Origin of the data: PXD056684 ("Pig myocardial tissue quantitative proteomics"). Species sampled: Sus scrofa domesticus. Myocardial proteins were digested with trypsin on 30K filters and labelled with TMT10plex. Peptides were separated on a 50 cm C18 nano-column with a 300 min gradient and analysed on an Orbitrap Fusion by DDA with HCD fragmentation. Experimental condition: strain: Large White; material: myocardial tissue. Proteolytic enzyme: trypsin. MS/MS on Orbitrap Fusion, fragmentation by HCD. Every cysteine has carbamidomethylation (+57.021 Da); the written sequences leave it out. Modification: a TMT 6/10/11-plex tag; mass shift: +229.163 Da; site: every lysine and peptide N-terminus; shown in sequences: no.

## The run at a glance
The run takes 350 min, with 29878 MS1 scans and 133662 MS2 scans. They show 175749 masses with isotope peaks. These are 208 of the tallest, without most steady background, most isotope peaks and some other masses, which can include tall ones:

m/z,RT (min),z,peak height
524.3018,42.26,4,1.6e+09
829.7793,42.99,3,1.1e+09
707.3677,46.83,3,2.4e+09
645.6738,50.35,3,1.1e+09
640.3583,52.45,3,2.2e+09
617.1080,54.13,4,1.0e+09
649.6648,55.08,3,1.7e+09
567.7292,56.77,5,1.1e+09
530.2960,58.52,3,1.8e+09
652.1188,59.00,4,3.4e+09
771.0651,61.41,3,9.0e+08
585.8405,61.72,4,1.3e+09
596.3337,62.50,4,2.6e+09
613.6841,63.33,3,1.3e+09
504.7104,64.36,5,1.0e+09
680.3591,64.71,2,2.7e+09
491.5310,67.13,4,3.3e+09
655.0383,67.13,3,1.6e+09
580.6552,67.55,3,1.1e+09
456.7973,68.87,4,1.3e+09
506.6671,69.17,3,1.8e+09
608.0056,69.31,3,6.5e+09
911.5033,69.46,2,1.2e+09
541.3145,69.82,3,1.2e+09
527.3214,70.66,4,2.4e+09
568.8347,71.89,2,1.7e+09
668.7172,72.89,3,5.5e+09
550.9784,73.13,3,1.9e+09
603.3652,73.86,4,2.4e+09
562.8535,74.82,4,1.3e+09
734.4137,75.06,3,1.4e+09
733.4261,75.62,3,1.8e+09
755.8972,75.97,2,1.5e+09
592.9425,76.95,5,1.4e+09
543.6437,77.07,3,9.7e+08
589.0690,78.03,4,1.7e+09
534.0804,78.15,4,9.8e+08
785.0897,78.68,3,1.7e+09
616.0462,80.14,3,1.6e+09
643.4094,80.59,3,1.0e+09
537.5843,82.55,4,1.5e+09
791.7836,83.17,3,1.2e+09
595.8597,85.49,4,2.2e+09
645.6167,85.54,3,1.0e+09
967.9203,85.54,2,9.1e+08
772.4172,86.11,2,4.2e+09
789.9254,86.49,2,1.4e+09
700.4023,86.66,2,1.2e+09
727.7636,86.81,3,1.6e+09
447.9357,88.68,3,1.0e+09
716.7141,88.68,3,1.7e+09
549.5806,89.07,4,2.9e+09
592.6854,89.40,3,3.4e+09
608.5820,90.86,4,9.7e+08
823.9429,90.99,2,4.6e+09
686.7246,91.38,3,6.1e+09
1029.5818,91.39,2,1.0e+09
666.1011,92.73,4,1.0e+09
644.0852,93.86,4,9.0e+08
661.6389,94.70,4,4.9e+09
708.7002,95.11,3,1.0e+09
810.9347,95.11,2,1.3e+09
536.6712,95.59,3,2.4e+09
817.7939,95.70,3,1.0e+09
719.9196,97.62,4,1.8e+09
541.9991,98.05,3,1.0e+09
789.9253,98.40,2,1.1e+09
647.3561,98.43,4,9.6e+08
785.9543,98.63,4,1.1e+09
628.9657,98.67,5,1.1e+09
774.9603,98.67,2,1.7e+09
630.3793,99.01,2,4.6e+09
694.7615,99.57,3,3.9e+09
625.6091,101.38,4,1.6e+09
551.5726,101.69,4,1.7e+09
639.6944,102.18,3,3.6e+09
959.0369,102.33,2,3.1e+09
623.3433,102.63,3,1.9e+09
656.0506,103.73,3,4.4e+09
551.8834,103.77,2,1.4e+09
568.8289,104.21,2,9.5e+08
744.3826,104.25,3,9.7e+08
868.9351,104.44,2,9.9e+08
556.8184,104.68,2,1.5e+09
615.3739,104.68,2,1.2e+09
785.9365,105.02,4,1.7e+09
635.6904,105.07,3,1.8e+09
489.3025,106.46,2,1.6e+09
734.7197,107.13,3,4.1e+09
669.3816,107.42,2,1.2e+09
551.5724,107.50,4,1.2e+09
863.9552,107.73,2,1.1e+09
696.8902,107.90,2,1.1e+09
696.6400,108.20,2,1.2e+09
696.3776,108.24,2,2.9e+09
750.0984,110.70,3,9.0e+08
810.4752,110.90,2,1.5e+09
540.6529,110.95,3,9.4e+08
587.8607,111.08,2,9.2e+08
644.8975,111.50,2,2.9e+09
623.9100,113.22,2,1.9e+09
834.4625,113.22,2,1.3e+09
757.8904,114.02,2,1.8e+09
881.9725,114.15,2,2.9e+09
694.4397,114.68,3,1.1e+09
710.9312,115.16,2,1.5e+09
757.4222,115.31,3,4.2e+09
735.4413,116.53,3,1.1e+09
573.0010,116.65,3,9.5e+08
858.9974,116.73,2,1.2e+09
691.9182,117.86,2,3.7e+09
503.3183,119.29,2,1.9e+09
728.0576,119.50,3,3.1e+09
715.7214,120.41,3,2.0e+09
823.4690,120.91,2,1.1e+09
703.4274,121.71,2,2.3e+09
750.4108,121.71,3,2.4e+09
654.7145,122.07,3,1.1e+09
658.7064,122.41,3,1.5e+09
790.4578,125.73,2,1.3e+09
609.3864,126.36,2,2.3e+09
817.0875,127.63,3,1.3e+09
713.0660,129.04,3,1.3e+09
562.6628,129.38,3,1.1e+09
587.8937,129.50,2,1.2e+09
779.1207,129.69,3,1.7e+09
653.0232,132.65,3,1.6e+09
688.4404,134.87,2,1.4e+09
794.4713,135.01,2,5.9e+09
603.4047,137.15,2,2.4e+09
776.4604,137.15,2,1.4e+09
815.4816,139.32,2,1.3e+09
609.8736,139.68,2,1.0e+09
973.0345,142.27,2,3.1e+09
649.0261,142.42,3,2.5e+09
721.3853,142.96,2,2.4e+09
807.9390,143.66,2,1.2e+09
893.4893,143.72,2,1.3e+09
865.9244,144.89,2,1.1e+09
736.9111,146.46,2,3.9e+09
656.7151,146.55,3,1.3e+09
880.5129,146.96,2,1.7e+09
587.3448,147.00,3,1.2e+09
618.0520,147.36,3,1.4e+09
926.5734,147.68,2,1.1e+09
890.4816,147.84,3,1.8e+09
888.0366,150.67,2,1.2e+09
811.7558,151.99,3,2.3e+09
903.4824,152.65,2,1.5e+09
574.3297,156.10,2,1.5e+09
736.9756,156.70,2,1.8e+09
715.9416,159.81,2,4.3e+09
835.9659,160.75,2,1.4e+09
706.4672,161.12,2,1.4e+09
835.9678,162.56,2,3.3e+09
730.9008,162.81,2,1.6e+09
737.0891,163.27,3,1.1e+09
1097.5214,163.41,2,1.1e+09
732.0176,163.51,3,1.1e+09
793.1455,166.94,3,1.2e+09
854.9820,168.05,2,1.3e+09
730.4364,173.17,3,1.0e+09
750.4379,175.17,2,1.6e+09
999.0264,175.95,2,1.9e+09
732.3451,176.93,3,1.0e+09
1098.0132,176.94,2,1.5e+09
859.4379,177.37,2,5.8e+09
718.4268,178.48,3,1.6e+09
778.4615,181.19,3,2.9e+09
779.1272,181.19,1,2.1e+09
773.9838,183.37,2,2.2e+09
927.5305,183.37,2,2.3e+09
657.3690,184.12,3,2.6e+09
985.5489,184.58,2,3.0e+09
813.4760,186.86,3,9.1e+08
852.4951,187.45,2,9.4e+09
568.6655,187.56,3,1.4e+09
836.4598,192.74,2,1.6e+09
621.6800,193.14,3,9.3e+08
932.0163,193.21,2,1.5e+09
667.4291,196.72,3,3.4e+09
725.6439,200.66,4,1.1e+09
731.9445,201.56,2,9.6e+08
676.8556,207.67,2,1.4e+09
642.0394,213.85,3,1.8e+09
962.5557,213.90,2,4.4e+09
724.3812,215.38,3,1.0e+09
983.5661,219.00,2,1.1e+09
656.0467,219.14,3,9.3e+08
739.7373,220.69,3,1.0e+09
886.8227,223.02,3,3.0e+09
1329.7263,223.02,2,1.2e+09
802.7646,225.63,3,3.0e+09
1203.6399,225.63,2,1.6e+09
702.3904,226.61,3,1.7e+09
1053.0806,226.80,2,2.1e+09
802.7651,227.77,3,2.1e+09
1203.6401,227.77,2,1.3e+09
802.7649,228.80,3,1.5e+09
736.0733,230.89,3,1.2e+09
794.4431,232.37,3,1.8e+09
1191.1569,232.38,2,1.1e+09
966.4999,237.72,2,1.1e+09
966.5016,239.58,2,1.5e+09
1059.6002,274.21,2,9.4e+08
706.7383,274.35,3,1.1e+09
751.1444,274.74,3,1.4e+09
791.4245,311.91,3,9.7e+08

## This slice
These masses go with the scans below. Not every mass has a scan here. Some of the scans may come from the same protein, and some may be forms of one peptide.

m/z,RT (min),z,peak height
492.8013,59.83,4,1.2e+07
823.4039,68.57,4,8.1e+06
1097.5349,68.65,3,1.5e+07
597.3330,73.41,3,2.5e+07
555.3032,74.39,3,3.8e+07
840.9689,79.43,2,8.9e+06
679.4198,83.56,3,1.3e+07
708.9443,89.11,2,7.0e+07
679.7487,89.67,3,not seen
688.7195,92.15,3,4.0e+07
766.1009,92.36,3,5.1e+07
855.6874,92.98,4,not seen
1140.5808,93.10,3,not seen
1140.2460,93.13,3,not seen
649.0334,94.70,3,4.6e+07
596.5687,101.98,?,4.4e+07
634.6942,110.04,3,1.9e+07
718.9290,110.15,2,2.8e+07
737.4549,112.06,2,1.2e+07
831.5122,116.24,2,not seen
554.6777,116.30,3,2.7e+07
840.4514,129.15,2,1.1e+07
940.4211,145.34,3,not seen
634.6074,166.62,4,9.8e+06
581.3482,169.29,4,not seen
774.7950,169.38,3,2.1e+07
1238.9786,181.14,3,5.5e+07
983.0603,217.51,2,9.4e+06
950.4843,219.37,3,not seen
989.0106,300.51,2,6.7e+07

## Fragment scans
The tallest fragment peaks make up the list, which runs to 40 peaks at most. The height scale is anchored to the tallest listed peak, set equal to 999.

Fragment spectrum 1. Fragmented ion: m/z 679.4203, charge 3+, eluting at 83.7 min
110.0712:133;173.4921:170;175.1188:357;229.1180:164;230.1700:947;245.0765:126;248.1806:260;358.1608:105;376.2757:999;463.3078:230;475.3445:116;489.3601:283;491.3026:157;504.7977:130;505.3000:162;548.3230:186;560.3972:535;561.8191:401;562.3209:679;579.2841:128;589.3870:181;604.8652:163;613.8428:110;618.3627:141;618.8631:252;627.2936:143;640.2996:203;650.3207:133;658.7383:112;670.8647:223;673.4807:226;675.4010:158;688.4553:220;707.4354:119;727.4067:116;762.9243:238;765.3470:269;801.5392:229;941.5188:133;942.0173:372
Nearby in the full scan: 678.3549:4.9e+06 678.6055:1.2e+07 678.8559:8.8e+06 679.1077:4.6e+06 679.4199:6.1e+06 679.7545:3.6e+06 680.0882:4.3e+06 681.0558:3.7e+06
Fragment ions: 376.2757 y1, 475.3445 y2, 589.3870 y3, 688.4553 y4, 801.5392 y5, 504.7977 b5++, 561.8191 b6++, 618.3627 b7++, 230.1700 cleaved tag, 505.3000 b5++ iso1
Rank 1: KGSYNNIIVNVK
Match confidence: 99%
Source protein: Laminin subunit alpha-2 (A0A8D1EP26)

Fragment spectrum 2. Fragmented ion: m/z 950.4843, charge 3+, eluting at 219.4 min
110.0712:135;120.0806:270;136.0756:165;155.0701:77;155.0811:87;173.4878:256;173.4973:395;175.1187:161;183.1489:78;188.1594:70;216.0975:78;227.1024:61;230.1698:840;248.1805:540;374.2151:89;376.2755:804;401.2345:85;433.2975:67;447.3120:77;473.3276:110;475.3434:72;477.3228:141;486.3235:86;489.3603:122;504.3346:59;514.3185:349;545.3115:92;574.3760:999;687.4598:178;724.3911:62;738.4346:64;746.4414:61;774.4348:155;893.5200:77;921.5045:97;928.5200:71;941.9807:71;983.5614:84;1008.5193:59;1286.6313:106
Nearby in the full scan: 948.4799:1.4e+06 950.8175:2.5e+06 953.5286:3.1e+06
Fragment ions: 376.2755 y1, 477.3228 y2, 574.3760 y3, 687.4598 y4, 401.2345 b2, 514.3185 b3, 774.4348 b5, 921.5045 b6, 1286.6313 b9, 486.3235 a3, 746.4414 a5, 216.0975 internal TN, 120.0806 Imm-F, 136.0756 Imm-Y, 230.1698 cleaved tag
Rank 1: NGLPYFSYDLGSGDTNTMIPTK
Match confidence: 90%
Source protein: Laminin subunit alpha-2 (A0A8D1EP26)

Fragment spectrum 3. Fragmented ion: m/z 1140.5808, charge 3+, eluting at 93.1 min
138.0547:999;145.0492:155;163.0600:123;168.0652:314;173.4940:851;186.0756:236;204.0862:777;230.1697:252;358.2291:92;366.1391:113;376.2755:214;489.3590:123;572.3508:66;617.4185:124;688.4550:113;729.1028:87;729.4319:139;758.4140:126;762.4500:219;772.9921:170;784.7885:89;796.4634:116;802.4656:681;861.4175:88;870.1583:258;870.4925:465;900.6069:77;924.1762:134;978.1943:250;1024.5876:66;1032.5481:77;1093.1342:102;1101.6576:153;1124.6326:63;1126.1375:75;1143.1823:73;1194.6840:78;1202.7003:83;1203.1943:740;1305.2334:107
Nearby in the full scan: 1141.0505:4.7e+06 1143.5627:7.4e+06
Fragment ions: 376.2755 y1, 489.3590 y2, 617.4185 y3, 688.4550 y4, 900.6069 y6, 772.9921 y10++, 358.2291 b1, 138.0547 HexNAc fragment, 168.0652 HexNAc-2H2O, 186.0756 HexNAc-H2O, 204.0862 HexNAc, 366.1391 HexHexNAc, 802.4656 Y1+++, 870.1583 Y2+++, 924.1762 Y3+++, 978.1943 Y4+++, 1101.6576 Y0++, 1203.1943 Y1++, 230.1697 cleaved tag, 870.4925 Y2+++ iso1
Rank 1: QAN[Glycan:HexNAc2Hex5]DTAKDVLAQIK isolated at M+1
Match confidence: 90%
Source protein: Laminin subunit alpha-2 (A0A8D1EP26)

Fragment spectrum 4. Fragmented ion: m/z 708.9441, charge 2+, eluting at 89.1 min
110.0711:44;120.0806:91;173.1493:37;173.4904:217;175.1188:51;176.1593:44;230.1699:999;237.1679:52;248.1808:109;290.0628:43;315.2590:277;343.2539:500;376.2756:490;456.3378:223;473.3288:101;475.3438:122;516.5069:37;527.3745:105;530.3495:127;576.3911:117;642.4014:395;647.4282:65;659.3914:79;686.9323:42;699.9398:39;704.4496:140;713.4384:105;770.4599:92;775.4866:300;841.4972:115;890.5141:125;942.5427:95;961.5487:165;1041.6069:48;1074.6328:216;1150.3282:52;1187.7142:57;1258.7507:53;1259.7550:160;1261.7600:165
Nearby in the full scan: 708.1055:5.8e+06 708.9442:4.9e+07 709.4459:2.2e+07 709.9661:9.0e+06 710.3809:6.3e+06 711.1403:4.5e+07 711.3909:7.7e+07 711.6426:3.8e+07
Fragment ions: 376.2756 y1, 475.3438 y2, 576.3911 y3, 647.4282 y4, 704.4496 y5, 775.4866 y6, 890.5141 y7, 961.5487 y8, 1074.6328 y9, 343.2539 b1, 456.3378 b2, 527.3745 b3, 642.4014 b4, 713.4384 b5, 770.4599 b6, 841.4972 b7, 942.5427 b8, 1041.6069 b9, 315.2590 a1, 699.9398 parent-H2O++, 230.1699 cleaved tag
Rank 1: IIADAGATVK
Match confidence: 99%
Source protein: Laminin subunit alpha-2 (A0A8D1EP26)

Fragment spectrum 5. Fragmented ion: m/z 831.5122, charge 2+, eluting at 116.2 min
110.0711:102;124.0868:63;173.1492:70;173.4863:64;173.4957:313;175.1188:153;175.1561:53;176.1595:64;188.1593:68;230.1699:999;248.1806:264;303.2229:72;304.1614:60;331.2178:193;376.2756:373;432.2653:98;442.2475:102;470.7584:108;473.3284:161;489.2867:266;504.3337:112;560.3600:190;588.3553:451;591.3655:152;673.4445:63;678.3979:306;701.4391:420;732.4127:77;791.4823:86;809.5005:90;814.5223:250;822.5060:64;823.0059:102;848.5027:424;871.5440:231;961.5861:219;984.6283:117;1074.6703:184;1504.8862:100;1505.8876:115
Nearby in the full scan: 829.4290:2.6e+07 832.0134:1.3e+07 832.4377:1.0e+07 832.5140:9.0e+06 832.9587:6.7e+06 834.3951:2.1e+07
Fragment ions: 376.2756 y1, 504.3337 y2, 591.3655 y3, 678.3979 y4, 791.4823 y5, 848.5027 y6, 961.5861 y7, 1074.6703 y8, 331.2178 b1, 432.2653 b2, 489.2867 b3, 588.3553 b4, 701.4391 b5, 814.5223 b6, 871.5440 b7, 984.6283 b8, 303.2229 a1, 560.3600 a4, 673.4445 a5, 822.5060 parent-H2O++, 823.0059 parent-NH3++, 230.1699 cleaved tag
Rank 1: TTGVLLGISSQK
Match confidence: 99%
Source protein: Laminin subunit alpha-2 (A0A8D1EP26)

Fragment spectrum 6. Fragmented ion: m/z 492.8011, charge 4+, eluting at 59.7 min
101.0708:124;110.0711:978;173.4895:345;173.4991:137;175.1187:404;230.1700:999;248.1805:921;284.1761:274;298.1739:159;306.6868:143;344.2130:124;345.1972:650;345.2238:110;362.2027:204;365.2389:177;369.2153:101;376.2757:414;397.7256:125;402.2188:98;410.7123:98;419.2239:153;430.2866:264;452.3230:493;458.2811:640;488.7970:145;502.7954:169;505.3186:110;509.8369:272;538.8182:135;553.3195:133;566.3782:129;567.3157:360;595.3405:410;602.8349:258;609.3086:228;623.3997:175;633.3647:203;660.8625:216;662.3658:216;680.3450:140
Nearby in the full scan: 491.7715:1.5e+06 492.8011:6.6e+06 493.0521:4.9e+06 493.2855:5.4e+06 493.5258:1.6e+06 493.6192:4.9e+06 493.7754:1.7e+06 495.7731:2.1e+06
Fragment ions: 376.2757 y1, 452.3230 y4++, 509.8369 y5++, 566.3782 y6++, 623.3997 y7++, 345.1972 b1, 458.2811 b2, 595.3405 b3, 298.1739 b3++, 362.2027 b4++, 419.2239 b5++, 410.7123 b5-NH3++, 430.2866 a2, 101.0708 Imm-Q, 110.0711 Imm-H, 230.1700 cleaved tag
Rank 1: DLHQNLDGLKK
Match confidence: 99%
Source protein: Laminin subunit alpha-2 (A0A8D1EP26)

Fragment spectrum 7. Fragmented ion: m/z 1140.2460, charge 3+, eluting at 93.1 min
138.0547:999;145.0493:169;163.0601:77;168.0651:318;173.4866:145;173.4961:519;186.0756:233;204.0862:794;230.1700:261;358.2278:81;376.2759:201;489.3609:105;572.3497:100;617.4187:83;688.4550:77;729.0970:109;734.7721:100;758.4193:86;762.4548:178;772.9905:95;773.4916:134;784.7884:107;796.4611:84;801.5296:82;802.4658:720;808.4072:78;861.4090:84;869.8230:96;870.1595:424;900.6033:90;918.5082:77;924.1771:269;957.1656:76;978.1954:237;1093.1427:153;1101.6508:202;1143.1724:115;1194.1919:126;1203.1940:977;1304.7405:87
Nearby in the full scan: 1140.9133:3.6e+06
Fragment ions: 376.2759 y1, 489.3609 y2, 617.4187 y3, 688.4550 y4, 801.5296 y5, 900.6033 y6, 772.9905 y10++, 358.2278 b1, 138.0547 HexNAc fragment, 168.0651 HexNAc-2H2O, 186.0756 HexNAc-H2O, 204.0862 HexNAc, 734.7721 Y0+++, 802.4658 Y1+++, 870.1595 Y2+++, 924.1771 Y3+++, 978.1954 Y4+++, 1101.6508 Y0++, 1203.1940 Y1++, 1304.7405 Y2++, 230.1700 cleaved tag, 773.4916 y10++ iso1
Rank 1: QAN[Glycan:HexNAc2Hex5]DTAKDVLAQIK
Match confidence: 90%
Source protein: Laminin subunit alpha-2 (A0A8D1EP26)

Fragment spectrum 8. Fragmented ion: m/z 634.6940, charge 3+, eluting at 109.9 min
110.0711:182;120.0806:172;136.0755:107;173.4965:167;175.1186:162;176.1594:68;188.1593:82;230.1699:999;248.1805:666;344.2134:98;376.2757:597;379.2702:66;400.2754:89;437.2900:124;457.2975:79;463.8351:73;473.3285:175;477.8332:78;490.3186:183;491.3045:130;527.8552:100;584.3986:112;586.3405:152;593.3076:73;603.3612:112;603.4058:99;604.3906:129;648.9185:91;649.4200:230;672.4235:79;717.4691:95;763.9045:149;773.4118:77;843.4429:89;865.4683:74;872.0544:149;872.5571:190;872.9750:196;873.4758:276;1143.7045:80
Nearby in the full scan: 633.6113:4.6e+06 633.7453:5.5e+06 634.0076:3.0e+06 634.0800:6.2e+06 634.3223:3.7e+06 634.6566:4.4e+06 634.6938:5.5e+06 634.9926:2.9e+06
Fragment ions: 376.2757 y1, 491.3045 y2, 604.3906 y3, 717.4691 y4, 437.2900 y5++, 344.2134 b1, 457.2975 b2, 586.3405 b3, 843.4429 b5, 593.3076 b8++, 763.9045 b11++, 230.1699 cleaved tag
Rank 1: NLEQEADRLIDK
Match confidence: 99%
Source protein: Laminin subunit alpha-2 (A0A8D1EP26)

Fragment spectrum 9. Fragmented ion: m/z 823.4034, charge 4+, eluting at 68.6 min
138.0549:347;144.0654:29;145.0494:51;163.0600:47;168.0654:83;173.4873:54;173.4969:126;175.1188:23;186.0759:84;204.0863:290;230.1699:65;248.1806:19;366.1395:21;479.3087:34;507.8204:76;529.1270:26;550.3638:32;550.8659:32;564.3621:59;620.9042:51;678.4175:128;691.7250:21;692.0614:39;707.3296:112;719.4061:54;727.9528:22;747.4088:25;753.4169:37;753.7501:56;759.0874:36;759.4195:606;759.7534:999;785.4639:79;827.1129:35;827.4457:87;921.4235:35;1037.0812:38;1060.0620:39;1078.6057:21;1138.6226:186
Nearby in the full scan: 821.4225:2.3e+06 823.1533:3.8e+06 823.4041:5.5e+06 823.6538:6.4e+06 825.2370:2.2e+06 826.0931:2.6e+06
Fragment ions: 175.1188 y1, 479.3087 b4++, 507.8204 b5++, 564.3621 b6++, 620.9042 b7++, 678.4175 b8++, 727.9528 b9++, 785.4639 b10++, 138.0549 HexNAc fragment, 144.0654 HexNAc fragment, 168.0654 HexNAc-2H2O, 186.0759 HexNAc-H2O, 204.0863 HexNAc, 366.1395 HexHexNAc, 691.7250 Y0+++, 759.4195 Y1+++, 827.1129 Y2+++, 1037.0812 Y0++, 1138.6226 Y1++, 230.1699 cleaved tag, 692.0614 Y0+++ iso1, 759.7534 Y1+++ iso1, 827.4457 Y2+++ iso1
Rank 1: IKQEGILDVDGASN[Glycan:HexNAc2Hex5]R isolated at M+1
Match confidence: 90%
Source protein: Laminin subunit alpha-2 (A0A8D1EP26)

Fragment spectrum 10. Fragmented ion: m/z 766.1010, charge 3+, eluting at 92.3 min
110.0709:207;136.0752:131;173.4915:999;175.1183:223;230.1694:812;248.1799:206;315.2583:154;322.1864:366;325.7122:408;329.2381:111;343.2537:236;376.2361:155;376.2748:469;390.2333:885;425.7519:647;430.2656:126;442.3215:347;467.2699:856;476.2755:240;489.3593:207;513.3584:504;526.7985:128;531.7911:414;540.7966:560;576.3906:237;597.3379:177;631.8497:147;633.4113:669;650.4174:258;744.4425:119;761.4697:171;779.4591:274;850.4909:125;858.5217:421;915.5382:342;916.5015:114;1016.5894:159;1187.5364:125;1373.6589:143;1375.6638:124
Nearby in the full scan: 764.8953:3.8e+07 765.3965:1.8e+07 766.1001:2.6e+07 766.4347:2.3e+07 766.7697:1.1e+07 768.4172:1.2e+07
Fragment ions: 376.2748 y1, 489.3593 y2, 576.3906 y3, 633.4113 y4, 761.4697 y5, 858.5217 y6, 915.5382 y7, 1016.5894 y8, 329.2381 b1, 442.3215 b2, 513.3584 b3, 650.4174 b4, 325.7122 b4++, 779.4591 b5, 390.2333 b5++, 850.4909 b6, 425.7519 b6++, 476.2755 b7++, 540.7966 b8++, 597.3379 b9++, 744.4425 y5-NH3, 467.2699 b7-H2O++, 531.7911 b8-H2O++, 631.8497 b10-H2O++, 322.1864 internal LAH, 110.0709 Imm-H, 230.1694 cleaved tag
Rank 1: VLAHEATELSTGPQGSLK
Match confidence: 99%
Source protein: Laminin subunit alpha-2 (A0A8D1EP26)

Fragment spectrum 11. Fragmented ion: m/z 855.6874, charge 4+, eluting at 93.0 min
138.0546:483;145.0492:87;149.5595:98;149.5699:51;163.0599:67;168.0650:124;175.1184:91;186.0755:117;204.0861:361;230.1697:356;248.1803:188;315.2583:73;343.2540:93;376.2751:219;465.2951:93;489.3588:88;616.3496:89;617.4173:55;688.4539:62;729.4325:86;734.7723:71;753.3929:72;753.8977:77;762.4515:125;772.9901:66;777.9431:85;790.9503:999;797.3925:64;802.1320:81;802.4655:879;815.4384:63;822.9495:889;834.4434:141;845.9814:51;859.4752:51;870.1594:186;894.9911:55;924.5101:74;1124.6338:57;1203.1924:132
Fragment ions: 376.2751 y1, 489.3588 y2, 617.4173 y3, 688.4539 y4, 772.9901 y10++, 138.0546 HexNAc fragment, 168.0650 HexNAc-2H2O, 186.0755 HexNAc-H2O, 204.0861 HexNAc, 734.7723 Y0+++, 802.4655 Y1+++, 870.1594 Y2+++, 1203.1924 Y1++, 230.1697 cleaved tag
Rank 1: QAN[Glycan:HexNAc2Hex5]DTAKDVLAQIK isolated at M+1
Match confidence: 90%
Source protein: Laminin subunit alpha-2 (A0A8D1EP26)

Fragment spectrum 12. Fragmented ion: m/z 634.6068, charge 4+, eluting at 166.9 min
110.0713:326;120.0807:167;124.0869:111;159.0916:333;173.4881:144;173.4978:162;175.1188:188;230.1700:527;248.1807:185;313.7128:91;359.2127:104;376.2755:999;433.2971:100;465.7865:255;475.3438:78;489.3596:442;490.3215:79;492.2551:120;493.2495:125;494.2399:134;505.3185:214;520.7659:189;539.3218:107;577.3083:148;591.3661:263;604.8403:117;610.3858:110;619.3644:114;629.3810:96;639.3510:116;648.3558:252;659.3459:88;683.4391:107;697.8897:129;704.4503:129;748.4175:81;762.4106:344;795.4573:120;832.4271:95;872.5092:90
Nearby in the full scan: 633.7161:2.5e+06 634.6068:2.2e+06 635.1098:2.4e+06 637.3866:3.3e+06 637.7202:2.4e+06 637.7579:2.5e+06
Fragment ions: 376.2755 y1, 489.3596 y2, 313.7128 y3++, 683.4391 y4, 465.7865 b4++, 539.3218 b5++, 604.8403 b6++, 648.3558 b7++, 697.8897 b8++, 762.4106 b9++, 639.3510 b7-H2O++, 110.0713 Imm-H, 120.0807 Imm-F, 230.1700 cleaved tag
Rank 1: DLKDFMSVELTDGHIK
Match confidence: 99%
Source protein: Laminin subunit alpha-2 (A0A8D1EP26)

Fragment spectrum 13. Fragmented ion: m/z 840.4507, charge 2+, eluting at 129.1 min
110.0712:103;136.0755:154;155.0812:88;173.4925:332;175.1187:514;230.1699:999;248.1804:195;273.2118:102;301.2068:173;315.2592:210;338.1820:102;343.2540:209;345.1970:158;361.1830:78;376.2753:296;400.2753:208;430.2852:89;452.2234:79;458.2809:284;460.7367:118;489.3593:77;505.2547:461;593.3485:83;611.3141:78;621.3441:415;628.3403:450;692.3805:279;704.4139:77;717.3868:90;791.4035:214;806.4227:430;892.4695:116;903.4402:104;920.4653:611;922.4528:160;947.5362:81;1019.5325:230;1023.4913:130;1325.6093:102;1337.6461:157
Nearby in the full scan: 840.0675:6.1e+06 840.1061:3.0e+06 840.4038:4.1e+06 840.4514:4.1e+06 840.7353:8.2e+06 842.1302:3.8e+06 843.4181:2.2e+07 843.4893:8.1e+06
Fragment ions: 175.1187 y1, 505.2547 y4, 1337.6461 y12, 343.2540 b1, 400.2753 b2, 947.5362 b7, 315.2592 a1, 136.0755 Imm-Y, 230.1699 cleaved tag
Rank 1: IGPVTYSIDGCIR
Match confidence: 90%
Source protein: Laminin subunit alpha-2 (A0A8D1EP26)

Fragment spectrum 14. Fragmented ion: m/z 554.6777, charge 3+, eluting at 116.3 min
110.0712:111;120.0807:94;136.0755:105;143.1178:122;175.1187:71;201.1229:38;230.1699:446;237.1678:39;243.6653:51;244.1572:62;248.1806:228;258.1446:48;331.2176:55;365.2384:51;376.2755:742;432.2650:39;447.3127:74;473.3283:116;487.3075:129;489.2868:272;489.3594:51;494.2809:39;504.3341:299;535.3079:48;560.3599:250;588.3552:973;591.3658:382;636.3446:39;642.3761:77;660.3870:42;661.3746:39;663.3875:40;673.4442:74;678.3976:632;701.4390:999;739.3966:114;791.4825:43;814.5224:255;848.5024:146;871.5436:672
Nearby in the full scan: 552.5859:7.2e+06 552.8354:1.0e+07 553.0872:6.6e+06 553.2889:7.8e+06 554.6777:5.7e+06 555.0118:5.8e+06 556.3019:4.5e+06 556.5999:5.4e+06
The same neutral mass as scan 5, in a different charge state and at about the same time. Shared peaks include scan 5's b6, b7, y1, y2, y3, y4, y5 and y6.
Fragment ions: 376.2755 y1, 504.3341 y2, 591.3658 y3, 678.3976 y4, 791.4825 y5, 848.5024 y6, 331.2176 b1, 432.2650 b2, 489.2868 b3, 588.3552 b4, 701.4390 b5, 814.5224 b6, 871.5436 b7, 487.3075 y2-NH3, 244.1572 y2-NH3++, 660.3870 y4-H2O, 661.3746 y4-NH3, 560.3599 a4, 673.4442 a5, 201.1229 internal IS, 258.1446 internal TGV, 230.1699 cleaved tag
Rank 1: TTGVLLGISSQK
Match confidence: 99%
Source protein: Laminin subunit alpha-2 (A0A8D1EP26)

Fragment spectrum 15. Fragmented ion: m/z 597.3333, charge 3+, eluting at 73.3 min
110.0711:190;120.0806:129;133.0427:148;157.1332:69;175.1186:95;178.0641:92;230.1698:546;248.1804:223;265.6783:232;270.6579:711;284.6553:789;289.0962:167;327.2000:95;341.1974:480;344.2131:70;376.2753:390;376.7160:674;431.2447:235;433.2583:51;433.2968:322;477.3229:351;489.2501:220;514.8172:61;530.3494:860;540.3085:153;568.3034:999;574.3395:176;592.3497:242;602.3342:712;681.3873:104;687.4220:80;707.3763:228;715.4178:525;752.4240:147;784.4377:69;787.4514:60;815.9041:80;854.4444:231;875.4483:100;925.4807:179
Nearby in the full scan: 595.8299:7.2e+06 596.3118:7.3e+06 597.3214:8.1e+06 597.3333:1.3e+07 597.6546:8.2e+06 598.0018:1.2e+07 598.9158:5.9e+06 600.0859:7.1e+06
Fragment ions: 376.2753 y1, 477.3229 y2, 592.3497 y3, 707.3763 y4, 854.4444 y5, 925.4807 y6, 344.2131 b1, 431.2447 b2, 568.3034 b3, 284.6553 b3++, 681.3873 b4, 341.1974 b4++, 752.4240 b5, 376.7160 b5++, 433.2583 b6++, 574.3395 y3-H2O, 540.3085 a3, 110.0711 Imm-H, 120.0806 Imm-F, 230.1698 cleaved tag
Rank 1: NSHIAIAFDDTK
Match confidence: 99%
Source protein: Laminin subunit alpha-2 (A0A8D1EP26)
Looks chimeric with: DGSLICQAGEPGK (3+, m/z 597.32): 433.2968 y2, 489.2501 b3, 530.3494 y3, 602.3342 b4, 715.4178 b5, 787.4514 y6, 875.4483 b6

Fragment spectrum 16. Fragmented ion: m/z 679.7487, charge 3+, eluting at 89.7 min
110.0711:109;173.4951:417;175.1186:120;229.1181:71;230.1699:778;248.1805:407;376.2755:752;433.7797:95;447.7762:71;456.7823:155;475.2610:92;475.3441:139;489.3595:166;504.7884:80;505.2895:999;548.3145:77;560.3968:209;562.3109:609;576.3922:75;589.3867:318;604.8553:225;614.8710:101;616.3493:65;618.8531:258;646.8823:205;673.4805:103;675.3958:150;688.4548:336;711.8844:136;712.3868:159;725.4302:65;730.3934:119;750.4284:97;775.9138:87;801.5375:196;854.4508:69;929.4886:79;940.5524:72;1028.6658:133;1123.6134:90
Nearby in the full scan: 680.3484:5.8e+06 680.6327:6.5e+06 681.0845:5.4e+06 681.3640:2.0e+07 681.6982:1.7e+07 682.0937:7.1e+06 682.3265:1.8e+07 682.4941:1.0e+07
Compared with scan 1, this peptide measures about 0.99 Da heavier. The peaks in common include that scan's y1, y2, y3, y4 and y5. Moved by the same mass, divided by the ion's charge: scan 1's b5++ to 505.2895, b6++ to 562.3109, b7++ to 618.8531.
Fragment ions: 376.2755 y1, 475.3441 y2, 589.3867 y3, 688.4548 y4, 801.5375 y5, 1028.6658 y7, 447.7762 b4++, 505.2895 b5++, 1123.6134 b6, 562.3109 b6++, 618.8531 b7++, 675.3958 b8++, 230.1699 cleaved tag
Rank 1: KGSYN[Deamidated]NIIVNVK
Match confidence: 98%
Source protein: Laminin subunit alpha-2 (A0A8D1EP26)

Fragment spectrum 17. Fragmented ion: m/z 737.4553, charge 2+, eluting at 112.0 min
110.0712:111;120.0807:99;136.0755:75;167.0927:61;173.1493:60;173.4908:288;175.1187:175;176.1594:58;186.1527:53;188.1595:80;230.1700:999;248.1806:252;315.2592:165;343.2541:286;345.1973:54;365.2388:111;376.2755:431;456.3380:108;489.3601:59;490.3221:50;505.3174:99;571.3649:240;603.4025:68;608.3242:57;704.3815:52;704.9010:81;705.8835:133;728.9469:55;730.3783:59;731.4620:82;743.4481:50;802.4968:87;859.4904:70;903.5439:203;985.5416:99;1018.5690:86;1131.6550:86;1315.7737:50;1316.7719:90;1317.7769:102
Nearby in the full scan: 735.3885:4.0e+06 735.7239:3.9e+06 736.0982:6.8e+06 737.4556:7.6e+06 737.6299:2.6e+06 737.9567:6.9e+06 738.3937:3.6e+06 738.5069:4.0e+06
Fragment ions: 376.2755 y1, 489.3601 y2, 603.4025 y3, 731.4620 y5, 802.4968 y6, 903.5439 y7, 1018.5690 y8, 1131.6550 y9, 343.2541 b1, 456.3380 b2, 571.3649 b3, 743.4481 b5, 985.5416 b8, 315.2592 a1, 728.9469 parent-NH3++, 230.1700 cleaved tag
Rank 1: LLDTAGANLK
Match confidence: 99%
Source protein: Glyoxylate reductase/hydroxypyruvate reductase (GRHPR, A0A4X1VCF5)

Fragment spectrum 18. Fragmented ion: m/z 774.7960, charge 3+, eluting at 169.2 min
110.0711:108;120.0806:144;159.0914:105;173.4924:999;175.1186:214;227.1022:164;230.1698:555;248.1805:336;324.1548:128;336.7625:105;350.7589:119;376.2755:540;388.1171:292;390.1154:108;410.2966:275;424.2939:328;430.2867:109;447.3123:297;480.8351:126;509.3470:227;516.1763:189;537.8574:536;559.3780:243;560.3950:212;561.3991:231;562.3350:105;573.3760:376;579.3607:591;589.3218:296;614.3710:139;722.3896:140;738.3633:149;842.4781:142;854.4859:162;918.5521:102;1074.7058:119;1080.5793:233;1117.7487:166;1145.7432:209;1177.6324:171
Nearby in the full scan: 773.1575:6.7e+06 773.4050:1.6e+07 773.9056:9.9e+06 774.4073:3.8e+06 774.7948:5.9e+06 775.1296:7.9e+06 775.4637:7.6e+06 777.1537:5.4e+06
Fragment ions: 175.1186 y1, 579.3607 y5, 854.4859 y7, 1080.5793 y9, 1177.6324 y10, 589.3218 y10++, 350.7589 b2++, 424.2939 b3++, 480.8351 b4++, 509.3470 b5++, 1074.7058 b6, 537.8574 b6++, 1145.7432 b7, 573.3760 b7++, 562.3350 y5-NH3, 1117.7487 a7, 227.1022 internal PE, 324.1548 internal PPE, 120.0806 Imm-F, 230.1698 cleaved tag
Rank 1: KLFIGGAPPEFQPPPLR
Match confidence: 99%
Source protein: Laminin subunit alpha-2 (A0A8D1EP26)

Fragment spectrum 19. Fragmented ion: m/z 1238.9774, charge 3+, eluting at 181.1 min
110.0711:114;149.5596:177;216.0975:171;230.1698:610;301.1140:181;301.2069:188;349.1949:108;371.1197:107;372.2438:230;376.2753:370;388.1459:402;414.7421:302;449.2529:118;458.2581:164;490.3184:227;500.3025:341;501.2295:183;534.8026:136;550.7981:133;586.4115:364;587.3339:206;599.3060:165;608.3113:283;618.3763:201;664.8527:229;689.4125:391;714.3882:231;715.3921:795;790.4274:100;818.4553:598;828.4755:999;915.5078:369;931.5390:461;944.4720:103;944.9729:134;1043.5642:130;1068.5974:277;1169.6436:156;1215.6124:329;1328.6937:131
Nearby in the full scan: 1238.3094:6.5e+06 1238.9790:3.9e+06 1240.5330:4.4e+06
Fragment ions: no assignments
Rank 1: no reliable match
A peptide near this m/z would explain some peaks: AAQSQLSQGDLVVAIDGVNTDTMTHLEAQNK (3+, m/z 1238.31): 372.2438 b2, 376.2753 y1, 490.3184 y2, 500.3025 b3, 587.3339 b4, 618.3763 y3, 689.4125 y4, 715.3921 b5, 818.4553 y5, 828.4755 b6, 915.5078 b7, 931.5390 y6, 1043.5642 b8, 1068.5974 y7, 1169.6436 y8, 1215.6124 b10, 1328.6937 b11

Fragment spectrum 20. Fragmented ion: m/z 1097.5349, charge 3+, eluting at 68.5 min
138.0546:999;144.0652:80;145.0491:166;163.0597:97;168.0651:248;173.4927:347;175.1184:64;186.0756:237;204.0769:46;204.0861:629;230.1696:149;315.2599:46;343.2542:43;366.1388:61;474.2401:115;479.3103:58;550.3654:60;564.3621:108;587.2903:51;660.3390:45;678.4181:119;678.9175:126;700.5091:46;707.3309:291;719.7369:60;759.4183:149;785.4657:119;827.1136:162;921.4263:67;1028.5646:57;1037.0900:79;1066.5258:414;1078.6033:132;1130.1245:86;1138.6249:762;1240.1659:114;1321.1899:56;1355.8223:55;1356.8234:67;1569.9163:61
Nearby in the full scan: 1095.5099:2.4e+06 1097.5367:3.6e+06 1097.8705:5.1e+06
Fragment ions: 175.1184 y1, 343.2542 b1, 700.5091 b2, 479.3103 b4++, 564.3621 b6++, 1355.8223 b8, 678.4181 b8++, 1569.9163 b10, 785.4657 b10++, 315.2599 a1, 138.0546 HexNAc fragment, 144.0652 HexNAc fragment, 168.0651 HexNAc-2H2O, 186.0756 HexNAc-H2O, 204.0861 HexNAc, 366.1388 HexHexNAc, 759.4183 Y1+++, 827.1136 Y2+++, 1037.0900 Y0++, 1138.6249 Y1++, 1240.1659 Y2++, 1321.1899 Y3++, 230.1696 cleaved tag, 678.9175 b8++ iso1, 1356.8234 b8 iso1
Rank 1: IKQEGILDVDGASN[Glycan:HexNAc2Hex5]R isolated at M+1
Match confidence: 90%
Source protein: Laminin subunit alpha-2 (A0A8D1EP26)

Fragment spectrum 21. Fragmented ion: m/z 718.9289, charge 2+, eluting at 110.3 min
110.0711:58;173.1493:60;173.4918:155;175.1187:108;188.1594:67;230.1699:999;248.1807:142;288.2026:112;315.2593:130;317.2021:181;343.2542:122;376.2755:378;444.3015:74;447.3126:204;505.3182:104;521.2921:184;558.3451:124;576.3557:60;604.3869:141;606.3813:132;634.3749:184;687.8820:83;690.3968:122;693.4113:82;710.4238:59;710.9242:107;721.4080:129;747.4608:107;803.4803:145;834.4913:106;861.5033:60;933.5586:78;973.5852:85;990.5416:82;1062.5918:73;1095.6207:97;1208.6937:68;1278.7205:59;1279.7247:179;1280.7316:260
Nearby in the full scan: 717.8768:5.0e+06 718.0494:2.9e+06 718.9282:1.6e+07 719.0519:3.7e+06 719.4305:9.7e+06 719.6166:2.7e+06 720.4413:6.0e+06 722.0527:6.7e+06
Fragment ions: 376.2755 y1, 447.3126 y2, 576.3557 y3, 690.3968 y4, 803.4803 y5, 973.5852 y7, 317.2021 b1, 521.2921 b3, 634.3749 b4, 747.4608 b5, 861.5033 b6, 990.5416 b7, 558.3451 y3-H2O, 606.3813 a4, 230.1699 cleaved tag
Rank 1: SFGILNEAK
Match confidence: 99%
Source protein: Laminin subunit alpha-2 (A0A8D1EP26)
Looks chimeric with: ITNYIVEK (2+, m/z 719.44): 444.3015 b2, 505.3182 y2, 604.3869 y3, 721.4080 b4, 834.4913 b5, 933.5586 b6, 1095.6207 y7

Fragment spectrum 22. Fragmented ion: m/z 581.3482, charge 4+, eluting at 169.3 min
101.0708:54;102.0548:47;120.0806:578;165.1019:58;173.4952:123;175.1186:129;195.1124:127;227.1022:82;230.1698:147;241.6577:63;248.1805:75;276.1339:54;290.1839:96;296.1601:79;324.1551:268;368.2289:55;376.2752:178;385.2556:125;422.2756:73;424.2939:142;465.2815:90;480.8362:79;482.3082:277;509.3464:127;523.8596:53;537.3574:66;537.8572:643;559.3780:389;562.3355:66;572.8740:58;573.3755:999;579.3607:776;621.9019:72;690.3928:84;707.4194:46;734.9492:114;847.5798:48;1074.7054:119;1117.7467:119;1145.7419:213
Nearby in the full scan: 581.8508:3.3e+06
Same neutral mass as scan 18, in a different charge state and at about the same time. Recurring here: that scan's b4++, b5++, b6, b6++, b7, b7++, y1 and y5.
Fragment ions: 175.1186 y1, 385.2556 y3, 482.3082 y4, 241.6577 y4++, 579.3607 y5, 290.1839 y5++, 707.4194 y6, 847.5798 b3, 424.2939 b3++, 480.8362 b4++, 509.3464 b5++, 1074.7054 b6, 537.8572 b6++, 1145.7419 b7, 573.3755 b7++, 621.9019 b8++, 734.9492 b10++, 368.2289 y3-NH3, 465.2815 y4-NH3, 562.3355 y5-NH3, 690.3928 y6-NH3, 1117.7467 a7, 195.1124 internal PP, 227.1022 internal PE, 276.1339 internal FQ, 324.1551 internal PPE, 101.0708 Imm-Q, 102.0548 Imm-E, 120.0806 Imm-F, 230.1698 cleaved tag
Rank 1: KLFIGGAPPEFQPPPLR
Match confidence: 99%
Source protein: Laminin subunit alpha-2 (A0A8D1EP26)

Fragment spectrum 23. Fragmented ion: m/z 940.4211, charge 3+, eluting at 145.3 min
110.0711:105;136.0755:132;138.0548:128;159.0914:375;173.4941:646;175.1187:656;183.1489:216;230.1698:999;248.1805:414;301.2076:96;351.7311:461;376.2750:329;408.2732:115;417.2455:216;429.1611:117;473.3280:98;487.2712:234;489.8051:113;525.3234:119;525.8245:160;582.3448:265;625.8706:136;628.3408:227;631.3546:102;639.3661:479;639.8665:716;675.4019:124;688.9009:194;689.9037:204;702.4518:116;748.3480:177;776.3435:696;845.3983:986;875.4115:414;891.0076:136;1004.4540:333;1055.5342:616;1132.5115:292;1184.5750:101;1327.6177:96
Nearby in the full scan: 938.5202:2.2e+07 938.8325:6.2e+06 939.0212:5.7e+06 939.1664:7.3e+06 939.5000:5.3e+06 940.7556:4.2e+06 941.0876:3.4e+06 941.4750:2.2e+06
Fragment ions: 175.1187 y1, 417.2455 y3, 748.3480 y6, 845.3983 y7, 1055.5342 y9, 1184.5750 y10, 301.2076 b1, 487.2712 b3, 776.3435 b5, 875.4115 b6, 1004.4540 b7, 1132.5115 b8, 429.1611 internal SDEP, 159.0914 Imm-W, 230.1698 cleaved tag
Rank 1: AADCEVEQWDSDEPIPSEDLER
Match confidence: 99%
Source protein: Glyoxylate reductase/hydroxypyruvate reductase (GRHPR, A0A4X1VCF5)

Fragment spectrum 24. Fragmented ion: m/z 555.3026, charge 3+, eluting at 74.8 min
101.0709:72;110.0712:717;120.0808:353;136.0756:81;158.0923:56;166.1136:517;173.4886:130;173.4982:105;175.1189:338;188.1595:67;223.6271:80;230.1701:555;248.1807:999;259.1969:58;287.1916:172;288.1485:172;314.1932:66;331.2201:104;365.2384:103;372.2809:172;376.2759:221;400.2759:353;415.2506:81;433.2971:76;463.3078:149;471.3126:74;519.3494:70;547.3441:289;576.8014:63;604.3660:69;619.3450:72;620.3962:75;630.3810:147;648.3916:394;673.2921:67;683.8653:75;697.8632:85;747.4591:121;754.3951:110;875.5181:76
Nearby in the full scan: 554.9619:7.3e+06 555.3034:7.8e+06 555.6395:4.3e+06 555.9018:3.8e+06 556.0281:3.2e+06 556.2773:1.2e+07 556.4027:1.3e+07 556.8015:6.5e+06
Fragment ions: 175.1189 y1, 331.2201 y2, 166.1136 y2++, 223.6271 y3++, 288.1485 y4++, 287.1916 b1, 400.2759 b2, 547.3441 b3, 648.3916 b4, 747.4591 b5, 875.5181 b6, 158.0923 y1-NH3, 314.1932 y2-NH3, 673.2921 y5-NH3, 630.3810 b4-H2O, 259.1969 a1, 372.2809 a2, 519.3494 a3, 620.3962 a4, 101.0709 Imm-Q, 120.0808 Imm-F, 230.1701 cleaved tag
Rank 1: GIFTVQVDEDRR
Match confidence: 99%
Source protein: Laminin subunit alpha-2 (A0A8D1EP26)

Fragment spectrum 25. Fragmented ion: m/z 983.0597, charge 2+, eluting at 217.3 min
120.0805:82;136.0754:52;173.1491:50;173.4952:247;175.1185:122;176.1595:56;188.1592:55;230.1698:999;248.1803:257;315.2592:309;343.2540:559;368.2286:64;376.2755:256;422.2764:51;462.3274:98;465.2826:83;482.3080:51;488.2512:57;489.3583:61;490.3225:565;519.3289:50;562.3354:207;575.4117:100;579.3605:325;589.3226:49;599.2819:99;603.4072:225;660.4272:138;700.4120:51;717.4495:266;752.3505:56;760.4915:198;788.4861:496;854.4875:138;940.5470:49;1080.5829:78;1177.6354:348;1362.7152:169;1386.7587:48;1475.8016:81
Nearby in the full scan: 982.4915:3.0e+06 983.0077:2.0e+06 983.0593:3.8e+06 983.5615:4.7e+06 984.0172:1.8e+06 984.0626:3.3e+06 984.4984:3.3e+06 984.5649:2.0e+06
Compared with scan 22, this peptide measures about 357.26 Da lighter. The peaks in common include that scan's y1, y4 and y5. Moved by the same mass: that scan's b3 to 490.3225 (b2 here), b6 to 717.4495 (b5 here), b7 to 788.4861 (b6 here).
Fragment ions: 175.1185 y1, 482.3080 y4, 579.3605 y5, 854.4875 y7, 1080.5829 y9, 1177.6354 y10, 589.3226 y10++, 1362.7152 y13, 1475.8016 y14, 343.2540 b1, 490.3225 b2, 603.4072 b3, 660.4272 b4, 717.4495 b5, 788.4861 b6, 1386.7587 b11, 368.2286 y3-NH3, 465.2826 y4-NH3, 562.3354 y5-NH3, 315.2592 a1, 462.3274 a2, 575.4117 a3, 760.4915 a6, 599.2819 internal PPEFQ, 120.0805 Imm-F, 230.1698 cleaved tag
Rank 1: LFIGGAPPEFQPPPLR
Match confidence: 99%
Source protein: Laminin subunit alpha-2 (A0A8D1EP26)

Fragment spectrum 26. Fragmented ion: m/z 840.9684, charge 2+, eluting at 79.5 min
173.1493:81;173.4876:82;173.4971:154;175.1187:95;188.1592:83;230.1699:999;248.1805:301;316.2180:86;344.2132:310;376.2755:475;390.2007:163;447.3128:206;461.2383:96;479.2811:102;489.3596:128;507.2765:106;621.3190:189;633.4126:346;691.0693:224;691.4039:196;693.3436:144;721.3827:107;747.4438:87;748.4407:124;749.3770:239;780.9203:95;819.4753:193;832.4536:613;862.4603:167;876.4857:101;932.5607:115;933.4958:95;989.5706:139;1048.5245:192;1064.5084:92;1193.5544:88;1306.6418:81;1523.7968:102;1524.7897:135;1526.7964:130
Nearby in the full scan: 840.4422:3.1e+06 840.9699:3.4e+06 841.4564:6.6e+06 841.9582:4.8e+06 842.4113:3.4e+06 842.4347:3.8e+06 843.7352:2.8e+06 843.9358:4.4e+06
Fragment ions: 376.2755 y1, 447.3128 y2, 633.4126 y4, 748.4407 y5, 819.4753 y6, 932.5607 y7, 344.2132 b1, 507.2765 b2, 621.3190 b3, 749.3770 b4, 862.4603 b5, 933.4958 b6, 1048.5245 b7, 316.2180 a1, 479.2811 a2, 721.3827 a4, 832.4536 parent-NH3++, 230.1699 cleaved tag
Rank 1: NYNQLADSVAK
Match confidence: 99%
Source protein: Laminin subunit alpha-2 (A0A8D1EP26)

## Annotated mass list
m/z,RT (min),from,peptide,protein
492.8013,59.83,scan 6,DLHQNLDGLKK,Laminin subunit alpha-2 (A0A8D1EP26)
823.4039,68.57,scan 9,IKQEGILDVDGASN[Glycan:HexNAc2Hex5]R isolated at M+1,Laminin subunit alpha-2 (A0A8D1EP26)
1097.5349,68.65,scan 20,IKQEGILDVDGASN[Glycan:HexNAc2Hex5]R isolated at M+1,Laminin subunit alpha-2 (A0A8D1EP26)
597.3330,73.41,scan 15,NSHIAIAFDDTK,Laminin subunit alpha-2 (A0A8D1EP26)
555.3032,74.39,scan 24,GIFTVQVDEDRR,Laminin subunit alpha-2 (A0A8D1EP26)
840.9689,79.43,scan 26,NYNQLADSVAK,Laminin subunit alpha-2 (A0A8D1EP26)
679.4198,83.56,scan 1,KGSYNNIIVNVK,Laminin subunit alpha-2 (A0A8D1EP26)
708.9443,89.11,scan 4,IIADAGATVK,Laminin subunit alpha-2 (A0A8D1EP26)
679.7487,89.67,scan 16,KGSYN[Deamidated]NIIVNVK,Laminin subunit alpha-2 (A0A8D1EP26)
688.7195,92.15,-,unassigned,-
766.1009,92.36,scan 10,VLAHEATELSTGPQGSLK,Laminin subunit alpha-2 (A0A8D1EP26)
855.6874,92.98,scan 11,QAN[Glycan:HexNAc2Hex5]DTAKDVLAQIK isolated at M+1,Laminin subunit alpha-2 (A0A8D1EP26)
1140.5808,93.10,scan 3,QAN[Glycan:HexNAc2Hex5]DTAKDVLAQIK isolated at M+1,Laminin subunit alpha-2 (A0A8D1EP26)
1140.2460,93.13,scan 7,QAN[Glycan:HexNAc2Hex5]DTAKDVLAQIK,Laminin subunit alpha-2 (A0A8D1EP26)
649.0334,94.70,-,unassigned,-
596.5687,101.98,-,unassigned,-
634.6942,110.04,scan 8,NLEQEADRLIDK,Laminin subunit alpha-2 (A0A8D1EP26)
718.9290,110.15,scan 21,SFGILNEAK,Laminin subunit alpha-2 (A0A8D1EP26)
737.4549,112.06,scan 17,LLDTAGANLK,GRHPR
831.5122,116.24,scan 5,TTGVLLGISSQK,Laminin subunit alpha-2 (A0A8D1EP26)
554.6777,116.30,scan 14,TTGVLLGISSQK,Laminin subunit alpha-2 (A0A8D1EP26)
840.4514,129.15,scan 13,IGPVTYSIDGCIR,Laminin subunit alpha-2 (A0A8D1EP26)
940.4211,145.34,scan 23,AADCEVEQWDSDEPIPSEDLER,GRHPR
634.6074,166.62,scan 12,DLKDFMSVELTDGHIK,Laminin subunit alpha-2 (A0A8D1EP26)
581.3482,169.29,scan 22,KLFIGGAPPEFQPPPLR,Laminin subunit alpha-2 (A0A8D1EP26)
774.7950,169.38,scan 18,KLFIGGAPPEFQPPPLR,Laminin subunit alpha-2 (A0A8D1EP26)
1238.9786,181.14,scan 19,unassigned,-
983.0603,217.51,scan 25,LFIGGAPPEFQPPPLR,Laminin subunit alpha-2 (A0A8D1EP26)
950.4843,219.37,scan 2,NGLPYFSYDLGSGDTNTMIPTK,Laminin subunit alpha-2 (A0A8D1EP26)
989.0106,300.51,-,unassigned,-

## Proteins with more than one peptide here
- Scans 1, 2, 3, 4, 5, 6, 7, 8, 9, 10, 11, 12, 13, 14, 15, 16, 18, 20, 21, 22, 24, 25 and 26: 17 peptides of Laminin subunit alpha-2 (A0A8D1EP26). These scans cover residues 1952-1969, 1979-1987, 2048-2083, 2096-2117, 2169-2180, 2389-2404, 2638-2649, 2664-2680, 2777-2788, 2826-2847, 2861-2875, 2905-2917 and 2979-2990 of its 3128 residues.
- Scans 17 and 23: 2 peptides of Glyoxylate reductase/hydroxypyruvate reductase (GRHPR, A0A4X1VCF5). These scans cover residues 26-47 and 67-76 of its 328 residues.